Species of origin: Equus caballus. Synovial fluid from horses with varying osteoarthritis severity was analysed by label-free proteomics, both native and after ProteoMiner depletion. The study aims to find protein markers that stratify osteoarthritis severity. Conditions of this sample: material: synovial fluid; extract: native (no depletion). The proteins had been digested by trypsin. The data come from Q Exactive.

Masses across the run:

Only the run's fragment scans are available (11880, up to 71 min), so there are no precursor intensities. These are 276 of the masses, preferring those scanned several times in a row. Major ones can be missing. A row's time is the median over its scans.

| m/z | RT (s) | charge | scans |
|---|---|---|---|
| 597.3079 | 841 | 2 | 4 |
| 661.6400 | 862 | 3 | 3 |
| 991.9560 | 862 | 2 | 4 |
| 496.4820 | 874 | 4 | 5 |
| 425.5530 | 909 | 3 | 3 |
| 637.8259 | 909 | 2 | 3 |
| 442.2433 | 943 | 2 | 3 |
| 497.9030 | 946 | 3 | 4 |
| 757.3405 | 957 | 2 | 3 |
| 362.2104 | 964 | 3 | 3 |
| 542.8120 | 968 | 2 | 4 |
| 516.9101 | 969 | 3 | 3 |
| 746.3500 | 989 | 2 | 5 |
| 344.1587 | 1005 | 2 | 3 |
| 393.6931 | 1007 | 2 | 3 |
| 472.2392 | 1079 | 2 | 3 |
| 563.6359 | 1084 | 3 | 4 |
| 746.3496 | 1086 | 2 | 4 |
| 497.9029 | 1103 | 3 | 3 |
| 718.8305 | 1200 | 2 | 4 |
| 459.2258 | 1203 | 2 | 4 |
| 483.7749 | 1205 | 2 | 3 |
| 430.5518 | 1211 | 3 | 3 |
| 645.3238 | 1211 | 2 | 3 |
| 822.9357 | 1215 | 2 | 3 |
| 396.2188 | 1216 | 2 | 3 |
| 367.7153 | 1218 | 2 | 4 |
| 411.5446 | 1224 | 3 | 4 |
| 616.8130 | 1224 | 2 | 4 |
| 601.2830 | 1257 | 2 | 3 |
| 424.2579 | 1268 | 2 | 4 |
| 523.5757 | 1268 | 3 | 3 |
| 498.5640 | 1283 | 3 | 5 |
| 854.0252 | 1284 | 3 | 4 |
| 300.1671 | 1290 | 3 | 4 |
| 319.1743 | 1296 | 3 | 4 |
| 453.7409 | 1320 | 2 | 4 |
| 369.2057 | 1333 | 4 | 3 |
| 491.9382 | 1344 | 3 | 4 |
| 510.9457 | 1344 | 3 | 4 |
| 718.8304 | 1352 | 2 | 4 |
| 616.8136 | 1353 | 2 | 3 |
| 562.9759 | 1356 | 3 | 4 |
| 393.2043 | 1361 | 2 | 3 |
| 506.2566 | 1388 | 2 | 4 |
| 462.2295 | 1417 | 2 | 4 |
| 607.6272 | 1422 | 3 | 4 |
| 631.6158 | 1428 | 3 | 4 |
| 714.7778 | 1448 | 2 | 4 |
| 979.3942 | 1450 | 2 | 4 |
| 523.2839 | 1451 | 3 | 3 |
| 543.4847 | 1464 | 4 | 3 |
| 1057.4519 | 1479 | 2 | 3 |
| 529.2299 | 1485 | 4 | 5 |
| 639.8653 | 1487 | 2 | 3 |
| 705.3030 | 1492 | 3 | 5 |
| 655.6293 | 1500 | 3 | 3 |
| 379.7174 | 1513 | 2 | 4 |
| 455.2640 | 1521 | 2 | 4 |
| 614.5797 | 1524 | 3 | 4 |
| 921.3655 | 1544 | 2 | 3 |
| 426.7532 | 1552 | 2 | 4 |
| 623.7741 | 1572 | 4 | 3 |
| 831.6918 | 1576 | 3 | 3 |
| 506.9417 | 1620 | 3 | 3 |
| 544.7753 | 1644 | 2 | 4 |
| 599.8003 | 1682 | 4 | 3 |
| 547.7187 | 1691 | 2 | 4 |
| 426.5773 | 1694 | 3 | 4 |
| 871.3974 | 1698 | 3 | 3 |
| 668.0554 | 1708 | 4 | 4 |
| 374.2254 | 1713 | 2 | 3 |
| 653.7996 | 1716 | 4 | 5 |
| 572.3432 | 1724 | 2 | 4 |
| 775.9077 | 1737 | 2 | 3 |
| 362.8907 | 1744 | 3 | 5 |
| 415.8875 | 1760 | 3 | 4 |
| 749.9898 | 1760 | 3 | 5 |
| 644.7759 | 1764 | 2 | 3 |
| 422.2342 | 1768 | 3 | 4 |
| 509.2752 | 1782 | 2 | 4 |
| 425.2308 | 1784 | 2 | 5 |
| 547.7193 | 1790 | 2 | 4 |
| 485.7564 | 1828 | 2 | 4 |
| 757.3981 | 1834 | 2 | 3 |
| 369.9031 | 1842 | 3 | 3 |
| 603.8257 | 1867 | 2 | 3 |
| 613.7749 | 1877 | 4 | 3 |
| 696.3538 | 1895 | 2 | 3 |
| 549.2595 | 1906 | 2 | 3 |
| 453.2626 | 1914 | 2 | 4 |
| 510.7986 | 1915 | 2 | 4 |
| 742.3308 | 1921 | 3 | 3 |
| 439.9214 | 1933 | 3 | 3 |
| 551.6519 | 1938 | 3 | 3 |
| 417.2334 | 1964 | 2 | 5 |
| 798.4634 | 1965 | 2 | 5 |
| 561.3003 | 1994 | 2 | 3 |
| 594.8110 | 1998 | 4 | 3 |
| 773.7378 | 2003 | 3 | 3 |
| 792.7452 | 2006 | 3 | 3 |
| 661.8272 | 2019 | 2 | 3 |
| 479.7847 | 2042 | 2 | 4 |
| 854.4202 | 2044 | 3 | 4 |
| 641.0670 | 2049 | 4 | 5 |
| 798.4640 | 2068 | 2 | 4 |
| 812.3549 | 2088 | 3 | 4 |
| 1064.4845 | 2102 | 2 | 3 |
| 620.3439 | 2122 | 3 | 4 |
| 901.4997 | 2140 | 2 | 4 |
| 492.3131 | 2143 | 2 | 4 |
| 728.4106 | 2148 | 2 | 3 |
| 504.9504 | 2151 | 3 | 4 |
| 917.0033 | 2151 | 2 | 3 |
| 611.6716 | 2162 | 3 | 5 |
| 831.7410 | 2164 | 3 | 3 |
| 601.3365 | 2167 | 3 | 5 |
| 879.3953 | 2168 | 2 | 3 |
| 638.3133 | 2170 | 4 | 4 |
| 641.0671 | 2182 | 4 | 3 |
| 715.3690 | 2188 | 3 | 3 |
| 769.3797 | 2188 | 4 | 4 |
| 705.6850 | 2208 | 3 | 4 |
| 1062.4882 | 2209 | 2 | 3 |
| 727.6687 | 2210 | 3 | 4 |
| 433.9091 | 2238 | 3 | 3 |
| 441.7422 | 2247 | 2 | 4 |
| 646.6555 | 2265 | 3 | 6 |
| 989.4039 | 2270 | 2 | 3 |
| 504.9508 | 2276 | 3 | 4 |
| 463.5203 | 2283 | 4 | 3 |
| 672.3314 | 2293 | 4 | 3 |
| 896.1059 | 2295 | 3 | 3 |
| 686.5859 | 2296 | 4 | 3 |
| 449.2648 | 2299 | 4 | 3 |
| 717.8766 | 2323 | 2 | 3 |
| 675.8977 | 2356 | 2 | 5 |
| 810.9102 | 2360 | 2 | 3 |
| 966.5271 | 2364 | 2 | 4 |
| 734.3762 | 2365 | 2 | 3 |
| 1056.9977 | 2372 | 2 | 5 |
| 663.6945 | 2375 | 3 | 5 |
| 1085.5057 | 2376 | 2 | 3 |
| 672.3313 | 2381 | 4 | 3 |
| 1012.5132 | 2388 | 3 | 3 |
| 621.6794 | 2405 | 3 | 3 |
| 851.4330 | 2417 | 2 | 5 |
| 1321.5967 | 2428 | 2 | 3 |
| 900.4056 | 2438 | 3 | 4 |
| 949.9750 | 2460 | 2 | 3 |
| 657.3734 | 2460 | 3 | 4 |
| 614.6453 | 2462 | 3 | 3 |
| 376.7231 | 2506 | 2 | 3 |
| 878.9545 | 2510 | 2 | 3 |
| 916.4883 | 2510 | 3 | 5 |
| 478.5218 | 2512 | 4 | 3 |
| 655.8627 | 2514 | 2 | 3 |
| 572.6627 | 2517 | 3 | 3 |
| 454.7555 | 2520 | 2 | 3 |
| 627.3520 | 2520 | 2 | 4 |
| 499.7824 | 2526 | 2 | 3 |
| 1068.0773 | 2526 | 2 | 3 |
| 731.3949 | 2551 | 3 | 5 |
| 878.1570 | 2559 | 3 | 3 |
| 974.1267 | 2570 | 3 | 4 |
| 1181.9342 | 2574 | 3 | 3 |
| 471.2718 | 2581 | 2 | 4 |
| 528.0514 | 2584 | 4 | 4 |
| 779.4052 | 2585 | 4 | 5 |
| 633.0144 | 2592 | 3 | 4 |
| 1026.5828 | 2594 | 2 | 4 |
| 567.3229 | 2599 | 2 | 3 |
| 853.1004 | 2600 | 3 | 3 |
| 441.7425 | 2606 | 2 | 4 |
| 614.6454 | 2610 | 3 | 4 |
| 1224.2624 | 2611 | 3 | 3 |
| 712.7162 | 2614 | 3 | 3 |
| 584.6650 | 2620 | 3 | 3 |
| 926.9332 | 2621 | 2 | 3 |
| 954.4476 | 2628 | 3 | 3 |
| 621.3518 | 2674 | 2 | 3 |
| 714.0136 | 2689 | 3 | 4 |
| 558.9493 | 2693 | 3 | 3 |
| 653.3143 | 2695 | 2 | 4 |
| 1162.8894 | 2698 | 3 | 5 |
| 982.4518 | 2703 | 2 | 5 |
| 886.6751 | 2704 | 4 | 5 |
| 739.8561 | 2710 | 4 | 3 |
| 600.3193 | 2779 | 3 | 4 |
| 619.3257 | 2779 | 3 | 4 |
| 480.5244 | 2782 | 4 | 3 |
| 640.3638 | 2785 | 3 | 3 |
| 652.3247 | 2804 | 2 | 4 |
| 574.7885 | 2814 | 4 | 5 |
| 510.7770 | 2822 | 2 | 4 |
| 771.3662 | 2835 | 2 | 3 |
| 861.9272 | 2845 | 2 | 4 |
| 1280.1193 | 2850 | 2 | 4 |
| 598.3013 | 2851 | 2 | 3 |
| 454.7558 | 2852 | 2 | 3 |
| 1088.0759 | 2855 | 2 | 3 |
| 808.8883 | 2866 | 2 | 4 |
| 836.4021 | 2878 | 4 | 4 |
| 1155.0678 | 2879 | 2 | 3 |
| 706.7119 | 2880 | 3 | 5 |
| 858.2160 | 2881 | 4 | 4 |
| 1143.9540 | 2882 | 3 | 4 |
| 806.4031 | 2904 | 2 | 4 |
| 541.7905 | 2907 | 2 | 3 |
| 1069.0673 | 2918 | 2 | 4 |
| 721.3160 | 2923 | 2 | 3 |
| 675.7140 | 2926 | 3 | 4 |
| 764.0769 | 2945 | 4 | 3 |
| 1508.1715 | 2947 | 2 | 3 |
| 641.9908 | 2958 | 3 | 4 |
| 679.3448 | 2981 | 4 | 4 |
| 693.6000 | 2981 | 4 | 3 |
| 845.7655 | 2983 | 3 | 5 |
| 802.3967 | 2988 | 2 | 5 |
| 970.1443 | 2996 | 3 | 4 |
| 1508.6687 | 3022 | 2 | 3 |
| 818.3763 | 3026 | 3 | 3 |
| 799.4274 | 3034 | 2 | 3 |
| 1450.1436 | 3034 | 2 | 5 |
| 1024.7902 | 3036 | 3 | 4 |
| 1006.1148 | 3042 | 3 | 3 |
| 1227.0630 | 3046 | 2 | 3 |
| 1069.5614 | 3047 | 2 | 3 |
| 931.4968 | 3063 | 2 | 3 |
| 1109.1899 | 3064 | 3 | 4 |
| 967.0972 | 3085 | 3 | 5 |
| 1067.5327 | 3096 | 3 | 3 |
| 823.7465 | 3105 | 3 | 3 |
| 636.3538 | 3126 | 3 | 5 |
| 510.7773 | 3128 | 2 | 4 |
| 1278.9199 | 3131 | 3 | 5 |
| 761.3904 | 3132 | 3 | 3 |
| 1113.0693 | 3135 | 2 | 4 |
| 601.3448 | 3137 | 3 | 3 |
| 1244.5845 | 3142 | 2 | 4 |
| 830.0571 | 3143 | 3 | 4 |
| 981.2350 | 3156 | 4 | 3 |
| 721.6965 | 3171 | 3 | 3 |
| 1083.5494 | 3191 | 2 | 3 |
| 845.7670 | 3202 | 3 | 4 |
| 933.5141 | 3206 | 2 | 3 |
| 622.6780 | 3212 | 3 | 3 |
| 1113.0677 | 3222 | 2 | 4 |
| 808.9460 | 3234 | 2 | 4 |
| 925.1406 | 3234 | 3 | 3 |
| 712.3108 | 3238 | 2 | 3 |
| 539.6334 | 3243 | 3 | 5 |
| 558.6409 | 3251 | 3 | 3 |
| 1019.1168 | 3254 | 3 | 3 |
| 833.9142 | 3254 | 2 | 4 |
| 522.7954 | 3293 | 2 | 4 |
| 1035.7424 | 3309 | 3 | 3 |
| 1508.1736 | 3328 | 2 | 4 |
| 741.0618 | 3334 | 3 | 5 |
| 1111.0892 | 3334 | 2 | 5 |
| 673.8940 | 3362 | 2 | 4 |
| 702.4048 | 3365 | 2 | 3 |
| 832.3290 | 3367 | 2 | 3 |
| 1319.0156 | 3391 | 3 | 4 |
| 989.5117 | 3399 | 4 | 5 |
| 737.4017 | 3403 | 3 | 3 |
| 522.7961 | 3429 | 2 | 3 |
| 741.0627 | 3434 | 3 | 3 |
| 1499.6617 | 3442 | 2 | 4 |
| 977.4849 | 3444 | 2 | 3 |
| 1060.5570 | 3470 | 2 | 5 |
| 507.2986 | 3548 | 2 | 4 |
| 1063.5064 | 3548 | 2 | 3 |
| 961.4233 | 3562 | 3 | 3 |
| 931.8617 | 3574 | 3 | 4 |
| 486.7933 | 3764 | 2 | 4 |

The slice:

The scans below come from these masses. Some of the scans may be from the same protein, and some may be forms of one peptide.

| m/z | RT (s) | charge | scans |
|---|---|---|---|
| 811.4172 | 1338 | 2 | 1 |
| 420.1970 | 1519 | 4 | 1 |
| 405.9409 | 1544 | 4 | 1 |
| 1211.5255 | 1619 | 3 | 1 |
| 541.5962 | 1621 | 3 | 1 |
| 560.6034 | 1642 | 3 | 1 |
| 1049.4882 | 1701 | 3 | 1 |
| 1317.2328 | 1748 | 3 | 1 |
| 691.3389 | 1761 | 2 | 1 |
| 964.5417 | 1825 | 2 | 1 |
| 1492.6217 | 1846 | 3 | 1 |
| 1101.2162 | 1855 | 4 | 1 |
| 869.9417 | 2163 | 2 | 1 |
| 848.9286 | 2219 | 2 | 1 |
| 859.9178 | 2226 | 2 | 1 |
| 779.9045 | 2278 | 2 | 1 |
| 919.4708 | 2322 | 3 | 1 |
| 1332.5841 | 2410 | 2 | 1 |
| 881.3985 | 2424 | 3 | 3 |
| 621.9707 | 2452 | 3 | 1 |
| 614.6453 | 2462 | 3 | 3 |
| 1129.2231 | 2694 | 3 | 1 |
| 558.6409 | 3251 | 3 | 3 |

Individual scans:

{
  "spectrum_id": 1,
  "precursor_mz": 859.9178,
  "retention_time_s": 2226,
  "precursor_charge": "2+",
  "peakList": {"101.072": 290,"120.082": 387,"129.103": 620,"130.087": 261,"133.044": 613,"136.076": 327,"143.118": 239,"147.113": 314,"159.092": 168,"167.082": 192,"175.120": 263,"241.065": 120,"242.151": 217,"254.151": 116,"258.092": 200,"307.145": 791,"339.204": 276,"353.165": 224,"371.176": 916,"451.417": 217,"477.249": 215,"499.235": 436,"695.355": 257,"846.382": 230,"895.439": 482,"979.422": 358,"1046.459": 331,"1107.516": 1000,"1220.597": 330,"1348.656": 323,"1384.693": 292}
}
Ion assignments: 147.113 y(1) | 307.145 y(2) | 477.249 y(4) | 1107.516 y(10) | 1220.597 y(11) | 1348.656 y(12) | 258.092 b(2) | 371.176 b(3) | 499.235 b(4) | 895.439 b(8) | 1046.459 b(9) | 129.103 y(1)-H2O | 130.087 y(1)-NH3 | 353.165 b(3)-H2O | 133.044 a(1) | 242.151 LQ internal | 254.151 PVG internal | 339.204 PLQ internal | 101.072 Q immonium
Proposed peptide: C(+57.02)PLQLPDAEPVGIC(+57.02)K with a sodium ion in place of a proton (+21.982 Da); the site is not settled
How sure: strong, 90%
From: Fetuin B (FETUB, F6RRV1)

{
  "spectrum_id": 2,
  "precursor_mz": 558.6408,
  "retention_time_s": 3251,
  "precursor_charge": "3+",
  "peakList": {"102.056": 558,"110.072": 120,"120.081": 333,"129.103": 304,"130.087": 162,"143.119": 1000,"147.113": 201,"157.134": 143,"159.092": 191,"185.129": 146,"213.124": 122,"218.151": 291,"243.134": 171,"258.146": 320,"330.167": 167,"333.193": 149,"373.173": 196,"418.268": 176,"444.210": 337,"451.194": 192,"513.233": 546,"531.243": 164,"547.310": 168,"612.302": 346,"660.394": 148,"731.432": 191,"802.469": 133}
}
Ion assignments: 147.113 y(1) | 218.151 y(2) | 418.268 y(4) | 547.310 y(5) | 660.394 y(6) | 731.432 y(7) | 802.469 y(8) | 258.146 b(2) | 373.173 b(3) | 444.210 b(4) | 531.243 b(5) | 129.103 y(1)-H2O | 130.087 y(1)-NH3 | 513.233 b(5)-H2O | 612.302 b(6)-H2O | 143.119 a(1) | 157.134 AL-CO internal | 185.129 AL internal | 243.134 LE internal | 330.167 LES internal | 102.056 E immonium
Proposed peptide: (+57.02)-LSDASVLEAALESLAK
How sure: moderate, 70%
From: Fetuin B (FETUB, F6RRV1), if the peptide is right

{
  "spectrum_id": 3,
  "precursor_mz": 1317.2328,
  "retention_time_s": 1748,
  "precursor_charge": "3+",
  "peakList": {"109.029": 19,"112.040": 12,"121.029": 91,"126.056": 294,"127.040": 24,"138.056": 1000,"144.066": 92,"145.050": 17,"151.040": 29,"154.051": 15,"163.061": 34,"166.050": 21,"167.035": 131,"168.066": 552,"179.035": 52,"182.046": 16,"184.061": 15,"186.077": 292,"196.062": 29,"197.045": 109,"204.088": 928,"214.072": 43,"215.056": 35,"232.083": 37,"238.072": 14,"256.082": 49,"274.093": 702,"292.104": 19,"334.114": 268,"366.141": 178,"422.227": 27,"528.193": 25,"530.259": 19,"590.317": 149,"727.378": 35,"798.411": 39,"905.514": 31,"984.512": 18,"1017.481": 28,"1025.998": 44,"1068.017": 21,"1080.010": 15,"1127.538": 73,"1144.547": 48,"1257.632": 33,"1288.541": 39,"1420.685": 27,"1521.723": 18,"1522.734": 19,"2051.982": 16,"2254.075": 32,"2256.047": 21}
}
Ion assignments: 422.227 y(4) | 590.317 y(6) | 727.378 y(7) | 798.411 y(8) | 984.512 y(10) | 1144.547 y(11) | 1257.632 y(12) | 1420.685 y(13) | 1521.723 y(14) | 530.259 b(5) | 138.056 HexNAc fragment | 144.066 HexNAc fragment | 168.066 HexNAc-2H2O | 186.077 HexNAc-H2O | 204.088 HexNAc | 366.141 HexHexNAc | 528.193 Hex2HexNAc | 1025.998 Y0²⁺ | 1127.538 Y1²⁺ | 2254.075 Y1 | 1522.734 y(14)+i
Proposed peptide: SSLNQTYIC(+57.02)SVAHPASSTK plus an N-glycan near 1899 Da; its composition is open
How sure: strong, 90%
From: Immunoglobulin heavy constant mu (IGHM, H9GZQ9)

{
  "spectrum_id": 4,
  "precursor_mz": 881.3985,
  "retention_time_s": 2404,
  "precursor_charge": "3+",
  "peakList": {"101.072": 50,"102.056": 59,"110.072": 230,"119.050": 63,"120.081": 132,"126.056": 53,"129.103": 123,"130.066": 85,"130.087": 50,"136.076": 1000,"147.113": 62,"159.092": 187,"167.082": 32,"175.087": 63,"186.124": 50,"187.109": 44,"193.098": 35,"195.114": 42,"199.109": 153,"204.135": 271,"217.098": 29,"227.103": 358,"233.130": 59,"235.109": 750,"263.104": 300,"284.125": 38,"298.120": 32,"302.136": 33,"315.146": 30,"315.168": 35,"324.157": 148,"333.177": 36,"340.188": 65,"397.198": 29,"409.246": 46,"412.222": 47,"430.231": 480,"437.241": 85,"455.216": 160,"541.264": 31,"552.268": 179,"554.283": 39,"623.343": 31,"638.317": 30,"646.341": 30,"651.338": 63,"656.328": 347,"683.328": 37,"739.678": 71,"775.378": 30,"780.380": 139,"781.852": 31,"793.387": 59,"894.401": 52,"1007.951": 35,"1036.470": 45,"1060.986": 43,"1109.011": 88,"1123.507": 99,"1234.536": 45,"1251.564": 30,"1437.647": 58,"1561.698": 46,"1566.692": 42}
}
Ion assignments: 147.113 y(1) | 204.135 y(2) | 333.177 y(3) | 430.231 y(4) | 656.328 y(6) | 793.387 y(7) | 397.198 y(7)²⁺ | 1036.470 y(9) | 1123.507 y(10) | 1251.564 y(11) | 1437.647 y(12) | 1566.692 y(13) | 1109.011 y(19)²⁺ | 739.678 y(19)³⁺ | 263.104 b(2) | 129.103 y(1)-H2O | 130.087 y(1)-NH3 | 186.124 y(2)-H2O | 187.109 y(2)-NH3 | 315.168 y(3)-H2O | 412.222 y(4)-H2O | 541.264 y(5)-H2O | 638.317 y(6)-H2O | 775.378 y(7)-H2O | 1234.536 y(11)-NH3 | 235.109 a(2) | 195.114 PP internal | 199.109 PE-CO internal | 227.103 PE internal | 284.125 PEG internal | 315.146 WQ internal | 324.157 PPE internal | 340.188 PEI internal | 437.241 PPEI internal | 455.216 PEID internal | 552.268 PPEID internal | 554.283 PEIDV internal | 651.338 PPEIDV internal | 683.328 PEIDVE internal | 101.072 Q immonium | 102.056 E immonium | 110.072 H immonium | 120.081 F immonium | 136.076 Y immonium | 159.092 W immonium
Proposed peptide: DFYPPEIDVEWQSNEHPEPEGK
How sure: very strong, 99%
From: Immunoglobulin heavy constant mu (IGHM, H9GZQ9)

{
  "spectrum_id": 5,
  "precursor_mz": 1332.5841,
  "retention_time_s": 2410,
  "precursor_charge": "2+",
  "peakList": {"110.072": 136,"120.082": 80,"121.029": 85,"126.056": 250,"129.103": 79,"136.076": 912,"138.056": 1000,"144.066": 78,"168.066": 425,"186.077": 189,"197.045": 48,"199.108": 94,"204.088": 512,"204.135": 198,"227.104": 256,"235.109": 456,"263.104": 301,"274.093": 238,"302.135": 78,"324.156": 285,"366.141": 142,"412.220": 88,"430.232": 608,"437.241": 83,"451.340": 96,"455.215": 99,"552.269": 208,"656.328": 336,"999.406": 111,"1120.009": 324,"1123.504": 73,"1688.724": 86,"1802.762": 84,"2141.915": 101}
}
Ion assignments: 204.135 y(2) | 430.232 y(4) | 656.328 y(6) | 1123.504 y(10) | 1802.762 y(15) | 1120.009 y(19)²⁺ | 263.104 b(2) | 999.406 b(8) | 129.103 y(1)-H2O | 412.220 y(4)-H2O | 235.109 a(2) | 199.108 PE-CO internal | 227.104 PE internal | 324.156 PPE internal | 437.241 PPEI internal | 110.072 H immonium | 120.082 F immonium | 136.076 Y immonium
Proposed peptide: DFYPPEIDVEWQSNEHPEPEGK with a sodium ion in place of a proton (+21.982 Da); the site is not settled
How sure: weak, 40%
From: Immunoglobulin heavy constant mu (IGHM, H9GZQ9), if the peptide is right

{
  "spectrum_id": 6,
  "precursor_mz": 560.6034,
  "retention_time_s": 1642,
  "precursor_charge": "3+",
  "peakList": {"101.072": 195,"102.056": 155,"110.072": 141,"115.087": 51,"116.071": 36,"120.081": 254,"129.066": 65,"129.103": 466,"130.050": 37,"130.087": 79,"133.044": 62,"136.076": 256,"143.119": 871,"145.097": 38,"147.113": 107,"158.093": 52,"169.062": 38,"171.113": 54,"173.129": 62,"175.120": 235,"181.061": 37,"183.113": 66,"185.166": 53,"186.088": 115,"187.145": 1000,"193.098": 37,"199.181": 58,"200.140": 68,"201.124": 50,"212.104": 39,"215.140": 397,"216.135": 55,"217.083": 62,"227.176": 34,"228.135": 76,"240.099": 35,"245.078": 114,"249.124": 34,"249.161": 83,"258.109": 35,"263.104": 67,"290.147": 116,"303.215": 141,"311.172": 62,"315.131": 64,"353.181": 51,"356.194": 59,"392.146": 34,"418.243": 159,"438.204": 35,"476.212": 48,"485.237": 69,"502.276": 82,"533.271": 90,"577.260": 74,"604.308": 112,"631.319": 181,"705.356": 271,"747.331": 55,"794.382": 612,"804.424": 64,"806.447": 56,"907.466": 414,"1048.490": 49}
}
Ion assignments: 147.113 y(1) | 303.215 y(2) | 418.243 y(3) | 533.271 y(4) | 604.308 y(5) | 705.356 y(6) | 353.181 y(6)²⁺ | 804.424 y(7) | 1048.490 y(9) | 171.113 b(1) | 228.135 b(2) | 356.194 b(3) | 485.237 b(4) | 747.331 b(6) | 129.103 y(1)-H2O | 130.087 y(1)-NH3 | 143.119 a(1) | 200.140 a(2) | 315.131 GQE internal | 392.146 EFD internal | 101.072 Q immonium | 102.056 E immonium | 120.081 F immonium
Proposed peptide: (+57.02)-LGQEFDEVTADDRK
How sure: strong, 85%
From: Fatty acid binding protein 4 (FABP4, A0A3Q2L425)

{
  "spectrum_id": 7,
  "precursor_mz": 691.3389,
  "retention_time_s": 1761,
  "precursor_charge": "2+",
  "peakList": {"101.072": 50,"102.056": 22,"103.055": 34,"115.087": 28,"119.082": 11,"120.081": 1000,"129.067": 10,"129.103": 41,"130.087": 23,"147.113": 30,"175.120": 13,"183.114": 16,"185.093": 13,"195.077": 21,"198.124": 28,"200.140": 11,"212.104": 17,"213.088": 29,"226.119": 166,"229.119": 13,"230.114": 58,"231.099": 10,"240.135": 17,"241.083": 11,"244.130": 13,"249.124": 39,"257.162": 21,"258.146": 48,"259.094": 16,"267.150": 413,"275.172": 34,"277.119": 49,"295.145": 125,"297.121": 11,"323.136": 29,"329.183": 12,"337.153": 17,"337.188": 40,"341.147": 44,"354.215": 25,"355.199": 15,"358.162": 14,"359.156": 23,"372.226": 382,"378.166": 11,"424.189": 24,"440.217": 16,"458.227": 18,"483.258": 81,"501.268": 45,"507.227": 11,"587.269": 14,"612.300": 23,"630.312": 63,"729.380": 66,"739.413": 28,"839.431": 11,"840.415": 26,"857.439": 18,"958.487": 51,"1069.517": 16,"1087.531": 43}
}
Ion assignments: 147.113 y(1) | 275.172 y(2) | 372.226 y(3) | 501.268 y(4) | 630.312 y(5) | 729.380 y(6) | 857.439 y(7) | 958.487 y(8) | 1087.531 y(9) | 295.145 b(2) | 424.189 b(3) | 129.103 y(1)-H2O | 130.087 y(1)-NH3 | 257.162 y(2)-H2O | 258.146 y(2)-NH3 | 354.215 y(3)-H2O | 355.199 y(3)-NH3 | 483.258 y(4)-H2O | 612.300 y(5)-H2O | 839.431 y(7)-H2O | 840.415 y(7)-NH3 | 1069.517 y(9)-H2O | 507.227 b(4)-H2O | 267.150 a(2) | 198.124 PQ-CO internal | 212.104 TQ-H2O internal | 213.088 ET-H2O internal | 226.119 PQ internal | 229.119 VE internal | 230.114 TQ internal | 231.099 ET internal | 241.083 EE-H2O internal | 249.124 FE-CO internal | 259.094 EE internal | 277.119 FE internal | 329.183 TQV internal | 341.147 ETQ-H2O internal | 358.162 VEE internal | 359.156 ETQ internal | 378.166 FET internal | 458.227 ETQV internal | 101.072 Q immonium | 102.056 E immonium | 120.081 F immonium
Proposed peptide: FFETQVEEPQK
How sure: very strong, 99%
From: Fetuin B (FETUB, F6RRV1)

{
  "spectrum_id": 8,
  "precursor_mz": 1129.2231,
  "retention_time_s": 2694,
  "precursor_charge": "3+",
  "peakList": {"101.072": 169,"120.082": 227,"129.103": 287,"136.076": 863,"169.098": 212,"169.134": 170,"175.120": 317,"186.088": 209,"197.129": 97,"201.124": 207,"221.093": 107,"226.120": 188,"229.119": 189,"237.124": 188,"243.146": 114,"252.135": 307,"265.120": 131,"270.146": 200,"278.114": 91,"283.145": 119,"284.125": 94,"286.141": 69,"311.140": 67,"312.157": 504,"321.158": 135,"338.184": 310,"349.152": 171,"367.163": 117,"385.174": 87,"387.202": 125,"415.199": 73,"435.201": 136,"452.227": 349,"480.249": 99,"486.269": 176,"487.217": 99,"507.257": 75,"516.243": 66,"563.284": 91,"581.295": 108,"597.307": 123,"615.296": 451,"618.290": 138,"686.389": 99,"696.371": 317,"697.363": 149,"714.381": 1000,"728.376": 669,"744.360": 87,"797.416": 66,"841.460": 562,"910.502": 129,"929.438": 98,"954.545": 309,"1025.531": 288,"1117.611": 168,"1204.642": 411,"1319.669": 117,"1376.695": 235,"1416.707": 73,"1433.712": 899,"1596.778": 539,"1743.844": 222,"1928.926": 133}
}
Ion assignments: 175.120 y(1) | 338.184 y(2) | 452.227 y(3) | 615.296 y(4) | 728.376 y(5) | 841.460 y(6) | 954.545 y(7) | 1117.611 y(8) | 1204.642 y(9) | 1319.669 y(10) | 1376.695 y(11) | 1433.712 y(12) | 1596.778 y(13) | 1743.844 y(14) | 1928.926 y(16) | 229.119 b(2) | 286.141 b(3) | 487.217 b(5) | 714.381 b(7) | 910.502 b(9) | 1025.531 b(10) | 321.158 y(2)-NH3 | 435.201 y(3)-NH3 | 696.371 b(7)-H2O | 201.124 a(2) | 686.389 a(7) | 169.098 PA internal | 169.134 VP-CO internal | 186.088 GQ internal | 197.129 VP internal | 221.093 YG internal | 237.124 TY-CO internal | 243.146 NK internal | 252.135 PAT-H2O internal | 265.120 TY internal | 270.146 PAT internal | 278.114 YN internal | 283.145 FY-CO internal | 284.125 DPA internal | 311.140 FY internal | 312.157 PVD internal | 349.152 YGQ internal | 385.174 DPAT internal | 387.202 GSNK internal | 480.249 PVDPA internal | 581.295 PVDPAT internal | 618.290 PATYGQ internal | 101.072 Q immonium | 120.082 F immonium | 136.076 Y immonium
Proposed peptide: VEGSNKVPVDPATYGQFYGGDSYIILYNYR
How sure: very strong, 99%
From: Gelsolin (GSN, Q28372)

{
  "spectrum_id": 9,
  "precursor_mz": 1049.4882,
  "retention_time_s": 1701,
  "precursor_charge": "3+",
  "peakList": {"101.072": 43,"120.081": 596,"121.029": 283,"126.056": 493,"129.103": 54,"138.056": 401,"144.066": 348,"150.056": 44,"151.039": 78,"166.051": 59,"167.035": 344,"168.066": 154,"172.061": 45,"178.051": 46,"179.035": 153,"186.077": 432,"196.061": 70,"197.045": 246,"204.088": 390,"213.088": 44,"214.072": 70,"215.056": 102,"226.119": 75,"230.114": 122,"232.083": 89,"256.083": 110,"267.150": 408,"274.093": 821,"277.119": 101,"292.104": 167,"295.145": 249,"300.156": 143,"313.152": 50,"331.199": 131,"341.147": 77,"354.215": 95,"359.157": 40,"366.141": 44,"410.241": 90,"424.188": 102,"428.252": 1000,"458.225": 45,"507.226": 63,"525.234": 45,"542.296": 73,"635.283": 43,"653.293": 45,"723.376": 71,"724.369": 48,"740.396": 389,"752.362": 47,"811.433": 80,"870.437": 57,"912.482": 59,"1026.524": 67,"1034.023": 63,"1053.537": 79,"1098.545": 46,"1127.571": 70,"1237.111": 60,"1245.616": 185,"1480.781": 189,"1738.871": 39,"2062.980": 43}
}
Ion assignments: 331.199 y(3) | 428.252 y(4) | 542.296 y(5) | 740.396 y(7) | 811.433 y(8) | 912.482 y(9) | 1026.524 y(10) | 1127.571 y(11) | 1480.781 y(14) | 1738.871 y(16) | 1034.023 y(19)²⁺ | 1098.545 y(20)²⁺ | 295.145 b(2) | 424.188 b(3) | 525.234 b(4) | 653.293 b(5) | 752.362 b(6) | 2062.980 b(18) | 129.103 y(1)-H2O | 410.241 y(4)-H2O | 723.376 y(7)-NH3 | 507.226 b(4)-H2O | 635.283 b(5)-H2O | 267.150 a(2) | 724.369 a(6) | 138.056 HexNAc fragment | 144.066 HexNAc fragment | 168.066 HexNAc-2H2O | 186.077 HexNAc-H2O | 204.088 HexNAc | 274.093 NeuAc-H2O | 292.104 NeuAc | 366.141 HexHexNAc | 1245.616 Y0²⁺ | 226.119 PQ internal | 230.114 TQ internal | 277.119 FE internal | 313.152 PTN internal | 341.147 ETQ-H2O internal | 354.215 PQK internal | 359.157 ETQ internal | 458.225 ETQV internal | 101.072 Q immonium | 120.081 F immonium
Proposed peptide: FFETQVEEPQKTNTAPTNPPSK plus O-linked sugar of composition HexNAc1Hex1NeuAc1 (+656.228 Da), site not determined
How sure: strong, 90%
From: Fetuin B (FETUB, F6RRV1)

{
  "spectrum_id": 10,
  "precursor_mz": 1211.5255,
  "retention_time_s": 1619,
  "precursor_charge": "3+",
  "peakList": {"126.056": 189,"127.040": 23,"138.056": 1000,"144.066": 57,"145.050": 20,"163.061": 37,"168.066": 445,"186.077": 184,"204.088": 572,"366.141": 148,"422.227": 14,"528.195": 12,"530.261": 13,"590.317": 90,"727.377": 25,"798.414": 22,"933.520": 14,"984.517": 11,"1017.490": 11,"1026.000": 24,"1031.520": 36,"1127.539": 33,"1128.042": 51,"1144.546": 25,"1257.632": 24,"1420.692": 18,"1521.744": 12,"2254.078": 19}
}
Ion assignments: 422.227 y(4) | 590.317 y(6) | 727.377 y(7) | 798.414 y(8) | 984.517 y(10) | 1144.546 y(11) | 1257.632 y(12) | 1420.692 y(13) | 1521.744 y(14) | 530.261 b(5) | 138.056 HexNAc fragment | 144.066 HexNAc fragment | 168.066 HexNAc-2H2O | 186.077 HexNAc-H2O | 204.088 HexNAc | 366.141 HexHexNAc | 528.195 Hex2HexNAc | 1026.000 Y0²⁺ | 1127.539 Y1²⁺ | 2254.078 Y1 | 1128.042 Y1²⁺+i
Proposed peptide: SSLN(+1581.56)QTYIC(+57.02)SVAHPASSTK
How sure: strong, 90%
From: Immunoglobulin heavy constant mu (IGHM, H9GZQ9)

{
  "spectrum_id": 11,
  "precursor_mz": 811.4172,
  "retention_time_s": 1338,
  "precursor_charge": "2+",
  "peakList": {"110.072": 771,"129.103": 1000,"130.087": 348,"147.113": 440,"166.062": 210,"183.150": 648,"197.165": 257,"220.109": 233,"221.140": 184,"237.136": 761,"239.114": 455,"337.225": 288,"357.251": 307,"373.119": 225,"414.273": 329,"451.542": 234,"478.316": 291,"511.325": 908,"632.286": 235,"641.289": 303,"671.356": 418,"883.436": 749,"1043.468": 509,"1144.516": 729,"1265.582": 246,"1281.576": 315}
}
Ion assignments: 147.113 y(1) | 357.251 y(3) | 414.273 y(4) | 511.325 y(5) | 671.356 y(6) | 883.436 y(8) | 1043.468 y(9) | 1144.516 y(10) | 1281.576 y(11) | 641.289 y(11)²⁺ | 478.316 b(4) | 1265.582 b(11) | 129.103 y(1)-H2O | 130.087 y(1)-NH3 | 632.286 y(11)-H2O²⁺ | 237.136 VH internal | 239.114 HT internal | 373.119 C(+57.02)PD internal | 110.072 H immonium
Proposed peptide: KIVHTC(+57.02)PDC(+57.02)PGPIK
How sure: very strong, 99%
From: Fetuin B (FETUB, F6RRV1)

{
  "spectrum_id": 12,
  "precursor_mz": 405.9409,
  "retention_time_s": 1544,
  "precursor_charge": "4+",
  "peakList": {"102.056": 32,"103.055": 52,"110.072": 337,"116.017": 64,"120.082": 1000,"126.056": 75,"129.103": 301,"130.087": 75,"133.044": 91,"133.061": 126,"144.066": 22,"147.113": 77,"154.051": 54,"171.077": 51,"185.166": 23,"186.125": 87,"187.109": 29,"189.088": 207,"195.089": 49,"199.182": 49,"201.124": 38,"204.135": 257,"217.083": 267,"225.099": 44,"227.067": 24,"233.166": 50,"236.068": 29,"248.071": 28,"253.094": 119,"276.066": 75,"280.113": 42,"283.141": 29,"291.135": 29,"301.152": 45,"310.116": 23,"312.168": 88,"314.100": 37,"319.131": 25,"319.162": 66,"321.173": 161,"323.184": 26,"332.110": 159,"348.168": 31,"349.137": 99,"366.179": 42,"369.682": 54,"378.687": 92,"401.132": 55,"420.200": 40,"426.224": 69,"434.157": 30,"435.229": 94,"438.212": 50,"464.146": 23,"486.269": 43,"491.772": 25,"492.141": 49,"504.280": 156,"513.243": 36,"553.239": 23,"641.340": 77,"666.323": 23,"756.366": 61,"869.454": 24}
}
Ion assignments: 147.113 y(1) | 204.135 y(2) | 319.162 y(3) | 504.280 y(5) | 641.340 y(6) | 321.173 y(6)²⁺ | 756.366 y(7) | 378.687 y(7)²⁺ | 869.454 y(8) | 435.229 y(8)²⁺ | 491.772 y(9)²⁺ | 217.083 b(2) | 332.110 b(3) | 492.141 b(4) | 129.103 y(1)-H2O | 130.087 y(1)-NH3 | 186.125 y(2)-H2O | 187.109 y(2)-NH3 | 301.152 y(3)-H2O | 486.269 y(5)-H2O | 312.168 y(6)-H2O²⁺ | 369.682 y(7)-H2O²⁺ | 426.224 y(8)-H2O²⁺ | 314.100 b(3)-H2O | 189.088 a(2) | 464.146 a(4) | 195.089 HG internal | 225.099 DH-CO internal | 248.071 DC(+57.02)-CO internal | 253.094 DH internal | 276.066 DC(+57.02) internal | 310.116 DHG internal | 323.184 HGK internal | 366.179 LDH internal | 438.212 DHGK internal | 102.056 E immonium | 110.072 H immonium | 120.082 F immonium | 133.044 C(cam) immonium
Proposed peptide: SEDC(+57.02)FILDHGKDGK
How sure: very strong, 99%
From: Gelsolin (GSN, Q28372)

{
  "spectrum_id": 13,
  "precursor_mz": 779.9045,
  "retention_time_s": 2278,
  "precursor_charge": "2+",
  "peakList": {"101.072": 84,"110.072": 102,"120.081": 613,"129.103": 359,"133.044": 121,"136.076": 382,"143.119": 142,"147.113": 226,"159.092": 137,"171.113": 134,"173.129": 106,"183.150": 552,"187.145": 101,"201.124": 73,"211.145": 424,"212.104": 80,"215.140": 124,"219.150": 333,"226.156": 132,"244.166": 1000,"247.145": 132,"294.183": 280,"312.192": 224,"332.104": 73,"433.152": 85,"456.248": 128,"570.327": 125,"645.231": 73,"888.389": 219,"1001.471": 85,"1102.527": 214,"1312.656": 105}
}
Ion assignments: 147.113 y(1) | 244.166 y(2) | 456.248 y(4) | 888.389 y(8) | 1001.471 y(9) | 1102.527 y(10) | 1312.656 y(12) | 247.145 b(2) | 129.103 y(1)-H2O | 226.156 y(2)-H2O | 219.150 a(2) | 183.150 PL-CO internal | 187.145 LT-CO internal | 211.145 PL internal | 215.140 LT internal | 294.183 PLT-H2O internal | 312.192 PLT internal | 332.104 C(+57.02)GN internal | 433.152 C(+57.02)GNT internal | 120.081 F immonium | 133.044 C(cam) immonium
Proposed peptide: VFPLTIC(+57.02)GNTPDPK
How sure: very strong, 99%
From: Immunoglobulin heavy constant mu (IGHM, H9GZQ9)

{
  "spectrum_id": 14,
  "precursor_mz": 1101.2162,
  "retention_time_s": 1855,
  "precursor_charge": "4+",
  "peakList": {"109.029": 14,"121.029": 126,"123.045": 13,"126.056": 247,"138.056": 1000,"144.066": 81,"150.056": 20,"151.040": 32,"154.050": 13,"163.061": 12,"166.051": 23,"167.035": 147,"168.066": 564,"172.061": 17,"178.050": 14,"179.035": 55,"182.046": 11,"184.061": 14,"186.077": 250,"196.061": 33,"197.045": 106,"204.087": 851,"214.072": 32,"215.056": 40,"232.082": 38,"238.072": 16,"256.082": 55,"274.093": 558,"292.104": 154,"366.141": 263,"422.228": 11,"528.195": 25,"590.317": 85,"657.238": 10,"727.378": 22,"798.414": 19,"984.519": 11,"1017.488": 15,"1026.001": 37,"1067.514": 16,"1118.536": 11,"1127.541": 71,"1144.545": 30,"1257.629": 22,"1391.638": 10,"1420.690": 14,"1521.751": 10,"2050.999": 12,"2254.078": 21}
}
Ion assignments: 422.228 y(4) | 590.317 y(6) | 727.378 y(7) | 798.414 y(8) | 984.519 y(10) | 1144.545 y(11) | 1257.629 y(12) | 1420.690 y(13) | 1521.751 y(14) | 138.056 HexNAc fragment | 144.066 HexNAc fragment | 168.066 HexNAc-2H2O | 186.077 HexNAc-H2O | 204.087 HexNAc | 366.141 HexHexNAc | 528.195 Hex2HexNAc | 1026.001 Y0²⁺ | 1127.541 Y1²⁺ | 2050.999 Y0 | 2254.078 Y1
Proposed peptide: SSLNQTYIC(+57.02)SVAHPASSTK plus an N-glycan near 2351 Da; its composition is open
How sure: strong, 90%
From: Immunoglobulin heavy constant mu (IGHM, H9GZQ9)

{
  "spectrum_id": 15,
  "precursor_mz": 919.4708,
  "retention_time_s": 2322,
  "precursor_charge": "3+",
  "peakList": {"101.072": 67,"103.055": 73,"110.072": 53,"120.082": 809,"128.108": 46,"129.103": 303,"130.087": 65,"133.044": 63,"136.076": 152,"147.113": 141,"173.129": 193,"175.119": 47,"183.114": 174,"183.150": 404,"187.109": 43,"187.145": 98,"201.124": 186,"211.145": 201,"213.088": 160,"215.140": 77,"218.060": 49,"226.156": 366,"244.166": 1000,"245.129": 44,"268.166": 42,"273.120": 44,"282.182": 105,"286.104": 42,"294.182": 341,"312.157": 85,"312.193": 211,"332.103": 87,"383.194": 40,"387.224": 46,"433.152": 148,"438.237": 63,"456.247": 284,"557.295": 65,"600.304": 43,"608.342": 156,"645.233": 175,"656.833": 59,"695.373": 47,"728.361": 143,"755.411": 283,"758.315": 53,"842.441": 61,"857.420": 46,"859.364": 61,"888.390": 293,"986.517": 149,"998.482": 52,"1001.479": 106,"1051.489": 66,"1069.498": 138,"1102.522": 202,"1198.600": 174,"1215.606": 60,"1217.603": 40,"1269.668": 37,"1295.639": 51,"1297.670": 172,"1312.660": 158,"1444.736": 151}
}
Against scan 13, the neutral mass is about 1197.60 Da heavier. Shared peaks include scan 13's y(1), y(2), y(4), y(8), y(9), y(10) and y(12). Moved by the same mass: that scan's b(2) to 1444.736 (b(14) here).
Ion assignments: 147.113 y(1) | 244.166 y(2) | 456.247 y(4) | 557.295 y(5) | 728.361 y(7) | 888.390 y(8) | 1001.479 y(9) | 1102.522 y(10) | 1215.606 y(11) | 1312.660 y(12) | 656.833 y(12)²⁺ | 201.124 b(2) | 387.224 b(4) | 986.517 b(10) | 1198.600 b(12) | 1297.670 b(13) | 1444.736 b(14) | 129.103 y(1)-H2O | 130.087 y(1)-NH3 | 226.156 y(2)-H2O | 438.237 y(4)-H2O | 1295.639 y(12)-NH3 | 183.114 b(2)-H2O | 282.182 b(3)-H2O | 173.129 a(2) | 1269.668 a(13) | 183.150 PL-CO internal | 187.109 VS internal | 187.145 LT-CO internal | 211.145 PL internal | 213.088 PD internal | 215.140 LT internal | 218.060 C(+57.02)G internal | 245.129 FP internal | 273.120 GNT internal | 294.182 PLT-H2O internal | 312.157 PDV internal | 312.193 PLT internal | 332.103 C(+57.02)GN internal | 383.194 APDV internal | 433.152 C(+57.02)GNT internal | 608.342 PKAPDV internal | 120.082 F immonium | 133.044 C(cam) immonium
Proposed peptide: VTVSSESPKAPDVFPLTIC(+57.02)GNTPDPK
How sure: very strong, 99%
From: Immunoglobulin heavy constant mu (IGHM, H9GZQ9)

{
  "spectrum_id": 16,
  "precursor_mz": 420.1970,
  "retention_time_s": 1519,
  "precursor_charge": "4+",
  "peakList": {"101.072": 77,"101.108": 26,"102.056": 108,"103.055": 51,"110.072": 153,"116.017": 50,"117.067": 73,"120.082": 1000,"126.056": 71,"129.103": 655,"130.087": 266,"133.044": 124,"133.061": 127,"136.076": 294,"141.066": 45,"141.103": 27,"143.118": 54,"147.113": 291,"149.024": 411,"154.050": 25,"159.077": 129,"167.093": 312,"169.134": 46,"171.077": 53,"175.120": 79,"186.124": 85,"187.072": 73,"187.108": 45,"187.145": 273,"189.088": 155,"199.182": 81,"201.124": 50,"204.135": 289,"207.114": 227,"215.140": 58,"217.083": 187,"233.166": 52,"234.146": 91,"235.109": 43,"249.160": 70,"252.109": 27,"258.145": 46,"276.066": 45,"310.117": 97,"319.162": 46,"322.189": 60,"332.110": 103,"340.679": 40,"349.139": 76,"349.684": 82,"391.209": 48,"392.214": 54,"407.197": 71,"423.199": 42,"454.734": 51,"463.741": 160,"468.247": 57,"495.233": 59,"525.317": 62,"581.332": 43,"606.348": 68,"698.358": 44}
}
Relative to scan 12, this peptide measures about 57.02 Da heavier. The peaks in common include scan 12's b(2), b(3), y(1), y(2) and y(3). Moved by the same mass, divided by the ion's charge: that scan's y(6) to 698.358, y(6)²⁺ to 349.684, y(7)²⁺ to 407.197, y(8)²⁺ to 463.741.
Ion assignments: 147.113 y(1) | 204.135 y(2) | 319.162 y(3) | 698.358 y(6) | 349.684 y(6)²⁺ | 407.197 y(7)²⁺ | 463.741 y(8)²⁺ | 217.083 b(2) | 332.110 b(3) | 129.103 y(1)-H2O | 130.087 y(1)-NH3 | 186.124 y(2)-H2O | 187.108 y(2)-NH3 | 340.679 y(6)-H2O²⁺ | 454.734 y(8)-H2O²⁺ | 189.088 a(2) | 423.199 LDH(+57.02) internal | 495.233 DH(+57.02)GK internal | 101.108 K immonium | 102.056 E immonium | 110.072 H immonium | 120.082 F immonium | 133.044 C(cam) immonium
Proposed peptide: SEDC(+57.02)FILDH(+57.02)GKDGK
How sure: weak, 50%
Could also be: SEDC(+57.02)FILDHGK(+57.02)DGK [very weak, 20%]
The doubt is over which residue is modified.
From: Gelsolin (GSN, Q28372), if the peptide is right

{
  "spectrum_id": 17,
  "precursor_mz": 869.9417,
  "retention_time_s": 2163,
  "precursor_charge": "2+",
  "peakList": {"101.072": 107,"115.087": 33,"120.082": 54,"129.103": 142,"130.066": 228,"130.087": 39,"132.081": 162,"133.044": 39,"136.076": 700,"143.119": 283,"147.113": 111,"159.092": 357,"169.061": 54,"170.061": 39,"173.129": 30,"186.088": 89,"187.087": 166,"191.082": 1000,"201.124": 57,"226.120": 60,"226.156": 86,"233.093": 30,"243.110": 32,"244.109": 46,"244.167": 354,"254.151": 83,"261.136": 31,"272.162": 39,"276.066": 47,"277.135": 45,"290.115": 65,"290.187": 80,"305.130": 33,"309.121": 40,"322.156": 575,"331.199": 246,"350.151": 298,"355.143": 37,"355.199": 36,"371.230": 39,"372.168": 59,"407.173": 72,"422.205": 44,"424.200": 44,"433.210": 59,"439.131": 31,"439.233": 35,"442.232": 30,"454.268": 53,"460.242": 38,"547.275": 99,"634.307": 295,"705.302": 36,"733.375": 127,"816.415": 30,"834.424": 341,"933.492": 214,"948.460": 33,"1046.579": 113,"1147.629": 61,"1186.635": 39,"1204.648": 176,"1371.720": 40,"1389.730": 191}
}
Ion assignments: 147.113 y(1) | 244.167 y(2) | 331.199 y(3) | 460.242 y(4) | 547.275 y(5) | 634.307 y(6) | 733.375 y(7) | 834.424 y(8) | 933.492 y(9) | 1046.579 y(10) | 1147.629 y(11) | 1204.648 y(12) | 1389.730 y(14) | 350.151 b(2) | 407.173 b(3) | 129.103 y(1)-H2O | 130.087 y(1)-NH3 | 226.156 y(2)-H2O | 442.232 y(4)-H2O | 816.415 y(8)-H2O | 1186.635 y(12)-H2O | 1371.720 y(14)-H2O | 322.156 a(2) | 173.129 VT-CO internal | 186.088 GQ internal | 201.124 VT internal | 243.110 GQG internal | 244.109 WG internal | 254.151 GTL-H2O internal | 272.162 GTL internal | 371.230 GTLV internal | 372.168 WGQ internal | 101.072 Q immonium | 136.076 Y immonium | 159.092 W immonium
Proposed peptide: YWGQGTLVTVSSESPK
How sure: very strong, 99%
From: Immunoglobulin heavy constant mu (IGHM, H9GZQ9)

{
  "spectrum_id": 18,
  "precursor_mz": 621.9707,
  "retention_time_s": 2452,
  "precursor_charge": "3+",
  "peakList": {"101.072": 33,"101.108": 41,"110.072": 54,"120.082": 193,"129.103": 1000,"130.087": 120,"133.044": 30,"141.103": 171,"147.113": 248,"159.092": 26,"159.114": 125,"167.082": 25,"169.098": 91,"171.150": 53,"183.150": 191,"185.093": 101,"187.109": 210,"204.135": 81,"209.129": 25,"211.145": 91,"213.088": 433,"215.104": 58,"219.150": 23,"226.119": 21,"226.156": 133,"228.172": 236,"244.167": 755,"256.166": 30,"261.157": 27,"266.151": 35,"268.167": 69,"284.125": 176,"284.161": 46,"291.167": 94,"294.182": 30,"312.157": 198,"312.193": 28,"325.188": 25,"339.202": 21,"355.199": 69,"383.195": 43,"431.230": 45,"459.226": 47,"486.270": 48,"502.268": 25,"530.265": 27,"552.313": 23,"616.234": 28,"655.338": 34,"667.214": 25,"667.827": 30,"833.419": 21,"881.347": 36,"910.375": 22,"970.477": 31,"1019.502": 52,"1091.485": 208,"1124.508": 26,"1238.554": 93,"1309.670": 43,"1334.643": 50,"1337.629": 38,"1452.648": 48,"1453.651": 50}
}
Ion assignments: 147.113 y(1) | 244.167 y(2) | 910.375 y(8) | 1124.508 y(10) | 1334.643 y(12) | 667.827 y(12)²⁺ | 169.098 b(2) | 284.125 b(3) | 383.195 b(4) | 530.265 b(5) | 129.103 y(1)-H2O | 130.087 y(1)-NH3 | 226.156 y(2)-H2O | 141.103 a(2) | 355.199 a(4) | 502.268 a(5) | 294.182 PLT-H2O internal | 312.157 PDV internal | 312.193 PLT internal | 459.226 PDVF internal | 101.108 K immonium | 120.082 F immonium | 133.044 C(cam) immonium
Proposed peptide: APDVFPLTIC(+57.02)GNTPDPK, carrying a sodium ion in place of a proton (+21.982 Da) at an undetermined site
How sure: strong, 90%
From: Immunoglobulin heavy constant mu (IGHM, H9GZQ9)

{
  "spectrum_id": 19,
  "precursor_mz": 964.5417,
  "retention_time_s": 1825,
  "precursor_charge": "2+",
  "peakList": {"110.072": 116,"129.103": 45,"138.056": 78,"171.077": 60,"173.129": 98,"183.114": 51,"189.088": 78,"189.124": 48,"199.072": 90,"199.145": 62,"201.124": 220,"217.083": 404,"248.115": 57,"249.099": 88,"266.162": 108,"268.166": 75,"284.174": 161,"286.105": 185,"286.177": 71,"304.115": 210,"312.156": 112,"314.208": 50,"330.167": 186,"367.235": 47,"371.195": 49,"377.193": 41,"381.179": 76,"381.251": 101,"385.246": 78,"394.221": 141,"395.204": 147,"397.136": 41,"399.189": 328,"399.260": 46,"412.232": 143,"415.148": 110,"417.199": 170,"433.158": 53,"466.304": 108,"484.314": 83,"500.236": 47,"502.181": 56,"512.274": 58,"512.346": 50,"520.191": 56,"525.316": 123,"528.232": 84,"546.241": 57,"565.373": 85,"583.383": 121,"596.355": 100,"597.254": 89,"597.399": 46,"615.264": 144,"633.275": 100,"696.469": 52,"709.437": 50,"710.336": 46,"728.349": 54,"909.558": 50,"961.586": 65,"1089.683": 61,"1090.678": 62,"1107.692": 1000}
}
Ion assignments: none
Proposed peptide: not identified

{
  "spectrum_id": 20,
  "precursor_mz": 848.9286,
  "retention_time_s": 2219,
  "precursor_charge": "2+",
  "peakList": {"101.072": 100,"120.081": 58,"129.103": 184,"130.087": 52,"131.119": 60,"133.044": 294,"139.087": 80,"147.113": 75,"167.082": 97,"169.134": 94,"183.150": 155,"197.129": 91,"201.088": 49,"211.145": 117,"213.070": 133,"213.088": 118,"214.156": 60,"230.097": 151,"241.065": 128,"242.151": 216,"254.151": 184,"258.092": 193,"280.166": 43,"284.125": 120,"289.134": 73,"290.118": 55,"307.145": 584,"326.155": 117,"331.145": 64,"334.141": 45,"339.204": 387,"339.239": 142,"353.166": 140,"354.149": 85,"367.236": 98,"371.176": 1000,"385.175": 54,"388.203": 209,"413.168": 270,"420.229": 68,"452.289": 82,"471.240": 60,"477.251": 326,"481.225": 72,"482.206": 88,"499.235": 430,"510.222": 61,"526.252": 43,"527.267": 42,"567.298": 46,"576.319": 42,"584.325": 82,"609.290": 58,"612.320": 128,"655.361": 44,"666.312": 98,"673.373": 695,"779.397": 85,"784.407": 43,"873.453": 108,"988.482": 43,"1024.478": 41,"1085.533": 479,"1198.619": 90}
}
Relative to scan 1, the neutral mass is about 21.98 Da lighter. Shared peaks include scan 1's b(2), b(3), b(4), y(1), y(2) and y(4). Moved by the same mass: that scan's b(9) to 1024.478, y(10) to 1085.533, y(11) to 1198.619.
Ion assignments: 147.113 y(1) | 307.145 y(2) | 420.229 y(3) | 477.251 y(4) | 576.319 y(5) | 673.373 y(6) | 873.453 y(8) | 988.482 y(9) | 1085.533 y(10) | 1198.619 y(11) | 258.092 b(2) | 371.176 b(3) | 499.235 b(4) | 612.320 b(5) | 1024.478 b(9) | 129.103 y(1)-H2O | 130.087 y(1)-NH3 | 289.134 y(2)-H2O | 290.118 y(2)-NH3 | 784.407 y(7)-H2O | 353.166 b(3)-H2O | 481.225 b(4)-H2O | 482.206 b(4)-NH3 | 133.044 a(1) | 230.097 a(2) | 471.240 a(4) | 584.325 a(5) | 169.134 PV-CO internal | 183.150 PL-CO internal | 197.129 PV internal | 201.088 AE internal | 211.145 PL internal | 213.088 PD internal | 214.156 LQ-CO internal | 242.151 LQ internal | 254.151 PVG internal | 284.125 PDA internal | 331.145 GIC(+57.02) internal | 339.204 PLQ internal | 367.236 PVGI internal | 413.168 PDAE internal | 452.289 PLQL internal | 510.222 PDAEP internal | 527.267 PVGIC(+57.02) internal | 609.290 PDAEPV internal | 101.072 Q immonium
Proposed peptide: C(+57.02)PLQLPDAEPVGIC(+57.02)K
How sure: very strong, 99%
From: Fetuin B (FETUB, F6RRV1)

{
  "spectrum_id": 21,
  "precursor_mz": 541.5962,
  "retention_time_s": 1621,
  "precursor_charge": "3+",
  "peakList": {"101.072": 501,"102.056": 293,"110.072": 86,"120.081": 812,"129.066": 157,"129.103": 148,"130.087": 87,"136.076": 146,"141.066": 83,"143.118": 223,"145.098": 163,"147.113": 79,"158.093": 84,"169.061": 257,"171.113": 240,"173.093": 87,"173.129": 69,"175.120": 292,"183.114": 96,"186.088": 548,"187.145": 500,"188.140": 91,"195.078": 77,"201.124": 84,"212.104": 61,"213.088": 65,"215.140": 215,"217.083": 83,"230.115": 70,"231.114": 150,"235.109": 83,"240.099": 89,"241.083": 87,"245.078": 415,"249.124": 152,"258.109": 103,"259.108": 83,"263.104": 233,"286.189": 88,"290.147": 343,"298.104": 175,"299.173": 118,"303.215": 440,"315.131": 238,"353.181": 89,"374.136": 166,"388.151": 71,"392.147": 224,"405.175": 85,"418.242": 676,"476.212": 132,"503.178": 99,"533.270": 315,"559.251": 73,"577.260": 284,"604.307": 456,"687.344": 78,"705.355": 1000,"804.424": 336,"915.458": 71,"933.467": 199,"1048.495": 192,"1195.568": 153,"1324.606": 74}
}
Relative to scan 6, this peptide measures about 57.02 Da lighter. The peaks in common include scan 6's y(2), y(3), y(4), y(5), y(6), y(6)²⁺, y(7) and y(9). Shifted by that mass: that scan's b(2) to 171.113, b(3) to 299.173.
Ion assignments: 147.113 y(1) | 303.215 y(2) | 418.242 y(3) | 533.270 y(4) | 604.307 y(5) | 705.355 y(6) | 353.181 y(6)²⁺ | 804.424 y(7) | 933.467 y(8) | 1048.495 y(9) | 1195.568 y(10) | 1324.606 y(11) | 171.113 b(2) | 299.173 b(3) | 129.103 y(1)-H2O | 130.087 y(1)-NH3 | 286.189 y(2)-NH3 | 687.344 y(6)-H2O | 915.458 y(8)-H2O | 143.118 a(2) | 145.098 TA-CO internal | 158.093 GQ-CO internal | 173.093 TA internal | 173.129 VT-CO internal | 183.114 VT-H2O internal | 186.088 GQ internal | 201.124 VT internal | 217.083 DE-CO internal | 230.115 QE-CO internal | 235.109 FD-CO internal | 240.099 QE-H2O internal | 245.078 DE internal | 258.109 QE internal | 263.104 FD internal | 315.131 GQE internal | 374.136 EFD-H2O internal | 392.147 EFD internal | 405.175 QEF internal | 101.072 Q immonium | 102.056 E immonium | 120.081 F immonium
Proposed peptide: LGQEFDEVTADDRK
How sure: very strong, 99%
From: Fatty acid binding protein 4 (FABP4, A0A3Q2L425)

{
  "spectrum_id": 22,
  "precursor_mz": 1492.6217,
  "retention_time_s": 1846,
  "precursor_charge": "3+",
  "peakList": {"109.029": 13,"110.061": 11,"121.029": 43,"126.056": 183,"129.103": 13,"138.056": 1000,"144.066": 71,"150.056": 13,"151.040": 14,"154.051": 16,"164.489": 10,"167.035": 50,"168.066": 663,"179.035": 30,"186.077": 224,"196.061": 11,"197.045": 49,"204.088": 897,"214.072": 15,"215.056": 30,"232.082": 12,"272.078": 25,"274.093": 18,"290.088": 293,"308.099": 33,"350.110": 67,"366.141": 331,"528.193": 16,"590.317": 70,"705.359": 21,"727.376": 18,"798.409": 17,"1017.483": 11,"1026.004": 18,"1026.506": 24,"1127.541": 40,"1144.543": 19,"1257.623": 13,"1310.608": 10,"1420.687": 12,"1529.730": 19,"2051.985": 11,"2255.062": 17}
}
Ion assignments: 590.317 y(6) | 727.376 y(7) | 798.409 y(8) | 1144.543 y(11) | 1257.623 y(12) | 1420.687 y(13) | 129.103 y(1)-H2O | 138.056 HexNAc fragment | 144.066 HexNAc fragment | 168.066 HexNAc-2H2O | 186.077 HexNAc-H2O | 204.088 HexNAc | 274.093 NeuAc-H2O | 366.141 HexHexNAc | 528.193 Hex2HexNAc | 1026.004 Y0²⁺ | 1127.541 Y1²⁺ | 1026.506 Y0²⁺+i
Proposed peptide: SSLNQTYIC(+57.02)SVAHPASSTK, glycosylated (about 2425 Da of glycan, composition uncertain)
How sure: strong, 90%
From: Immunoglobulin heavy constant mu (IGHM, H9GZQ9)

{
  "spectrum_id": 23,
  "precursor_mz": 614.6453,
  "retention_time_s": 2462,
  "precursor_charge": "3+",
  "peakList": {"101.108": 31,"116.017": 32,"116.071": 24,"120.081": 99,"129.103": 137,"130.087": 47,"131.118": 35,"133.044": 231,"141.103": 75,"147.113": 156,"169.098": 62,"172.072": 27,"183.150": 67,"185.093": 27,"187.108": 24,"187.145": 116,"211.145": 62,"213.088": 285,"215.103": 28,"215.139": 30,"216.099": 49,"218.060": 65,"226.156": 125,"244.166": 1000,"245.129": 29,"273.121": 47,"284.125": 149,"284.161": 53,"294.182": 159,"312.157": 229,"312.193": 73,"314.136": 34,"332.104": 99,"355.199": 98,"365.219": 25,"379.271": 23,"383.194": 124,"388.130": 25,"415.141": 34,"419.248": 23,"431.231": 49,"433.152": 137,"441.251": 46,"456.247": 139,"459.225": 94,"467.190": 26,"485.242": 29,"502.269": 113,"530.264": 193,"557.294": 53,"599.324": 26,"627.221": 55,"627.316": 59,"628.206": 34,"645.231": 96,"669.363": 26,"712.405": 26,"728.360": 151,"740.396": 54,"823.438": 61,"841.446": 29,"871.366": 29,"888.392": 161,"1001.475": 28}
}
Against scan 18, this peptide measures about 21.98 Da lighter. Recurring here: scan 18's b(2), b(3), b(4), b(5), y(1) and y(2). Moved by the same mass: scan 18's y(8) to 888.392.
Ion assignments: 147.113 y(1) | 244.166 y(2) | 456.247 y(4) | 557.294 y(5) | 728.360 y(7) | 888.392 y(8) | 1001.475 y(9) | 169.098 b(2) | 284.125 b(3) | 383.194 b(4) | 530.264 b(5) | 627.316 b(6) | 740.396 b(7) | 841.446 b(8) | 129.103 y(1)-H2O | 130.087 y(1)-NH3 | 226.156 y(2)-H2O | 871.366 y(8)-NH3 | 823.438 b(8)-H2O | 141.103 a(2) | 355.199 a(4) | 502.269 a(5) | 599.324 a(6) | 712.405 a(7) | 172.072 GN internal | 183.150 PL-CO internal | 185.093 PD-CO internal | 187.108 DV-CO internal | 187.145 LT-CO internal | 211.145 PL internal | 213.088 PD internal | 215.103 DV internal | 215.139 LT internal | 216.099 NT internal | 218.060 C(+57.02)G internal | 245.129 FP internal | 273.121 GNT internal | 294.182 PLT-H2O internal | 312.157 PDV internal | 312.193 PLT internal | 314.136 TPD internal | 332.104 C(+57.02)GN internal | 433.152 C(+57.02)GNT internal | 459.225 PDVF internal | 669.363 PDVFPL internal | 101.108 K immonium | 120.081 F immonium | 133.044 C(cam) immonium
Proposed peptide: APDVFPLTIC(+57.02)GNTPDPK
How sure: very strong, 99%
From: Immunoglobulin heavy constant mu (IGHM, H9GZQ9)

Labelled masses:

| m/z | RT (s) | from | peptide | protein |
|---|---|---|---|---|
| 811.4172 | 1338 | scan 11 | KIVHTC(+57.02)PDC(+57.02)PGPIK | FETUB |
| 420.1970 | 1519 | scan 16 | SEDC(+57.02)FILDH(+57.02)GKDGK (uncertain) | GSN, if the peptide is right |
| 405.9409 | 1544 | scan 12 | SEDC(+57.02)FILDHGKDGK | GSN |
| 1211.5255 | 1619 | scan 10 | SSLN(+1581.56)QTYIC(+57.02)SVAHPASSTK | IGHM |
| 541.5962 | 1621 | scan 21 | LGQEFDEVTADDRK | FABP4 |
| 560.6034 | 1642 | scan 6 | (+57.02)-LGQEFDEVTADDRK | FABP4 |
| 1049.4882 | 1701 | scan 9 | FFETQVEEPQKTNTAPTNPPSK + O-linked sugar of composition HexNAc1Hex1NeuAc1 (+656.228 Da) (site open) | FETUB |
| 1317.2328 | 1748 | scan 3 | SSLNQTYIC(+57.02)SVAHPASSTK with an N-glycan of about 1899 Da, composition not settled | IGHM |
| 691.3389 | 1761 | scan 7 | FFETQVEEPQK | FETUB |
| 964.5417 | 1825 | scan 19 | not assigned | - |
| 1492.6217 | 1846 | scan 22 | SSLNQTYIC(+57.02)SVAHPASSTK, glycosylated (about 2425 Da of glycan, composition uncertain) | IGHM |
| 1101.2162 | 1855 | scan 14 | SSLNQTYIC(+57.02)SVAHPASSTK carrying about 2351 Da of N-glycan of unsettled composition | IGHM |
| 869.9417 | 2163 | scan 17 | YWGQGTLVTVSSESPK | IGHM |
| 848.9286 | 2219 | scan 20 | C(+57.02)PLQLPDAEPVGIC(+57.02)K | FETUB |
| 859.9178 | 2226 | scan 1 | C(+57.02)PLQLPDAEPVGIC(+57.02)K, carrying a sodium ion in place of a proton (+21.982 Da) at an undetermined site | FETUB |
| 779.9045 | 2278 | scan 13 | VFPLTIC(+57.02)GNTPDPK | IGHM |
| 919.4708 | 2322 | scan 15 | VTVSSESPKAPDVFPLTIC(+57.02)GNTPDPK | IGHM |
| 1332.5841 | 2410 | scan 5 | DFYPPEIDVEWQSNEHPEPEGK with a sodium ion in place of a proton (+21.982 Da); the site is not settled (only a guess) | IGHM, if the peptide is right |
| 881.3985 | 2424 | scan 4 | DFYPPEIDVEWQSNEHPEPEGK | IGHM |
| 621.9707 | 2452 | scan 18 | APDVFPLTIC(+57.02)GNTPDPK with a sodium ion in place of a proton (+21.982 Da); the site is not settled | IGHM |
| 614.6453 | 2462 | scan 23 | APDVFPLTIC(+57.02)GNTPDPK | IGHM |
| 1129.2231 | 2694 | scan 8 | VEGSNKVPVDPATYGQFYGGDSYIILYNYR | GSN |
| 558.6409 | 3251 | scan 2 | (+57.02)-LSDASVLEAALESLAK (uncertain) | FETUB, if the peptide is right |

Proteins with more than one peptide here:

- Scans 1, 7, 9, 11 and 20: 4 peptides of Fetuin B (FETUB, F6RRV1). These scans cover residues 150-163, 230-244 and 262-283 of its 371 residues. Scan 2 may belong here too.
- Scans 3, 4, 10, 13, 14, 15, 17, 18, 22 and 23: 6 peptides of Immunoglobulin heavy constant mu (IGHM, H9GZQ9). These scans cover residues 119-151, 203-221 and 378-399 of its 525 residues. Scan 5 may belong here too.
- Scans 8 and 12: 2 peptides of Gelsolin (GSN, Q28372). These scans cover residues 277-290 and 401-430 of its 731 residues. Scan 16 may belong here too.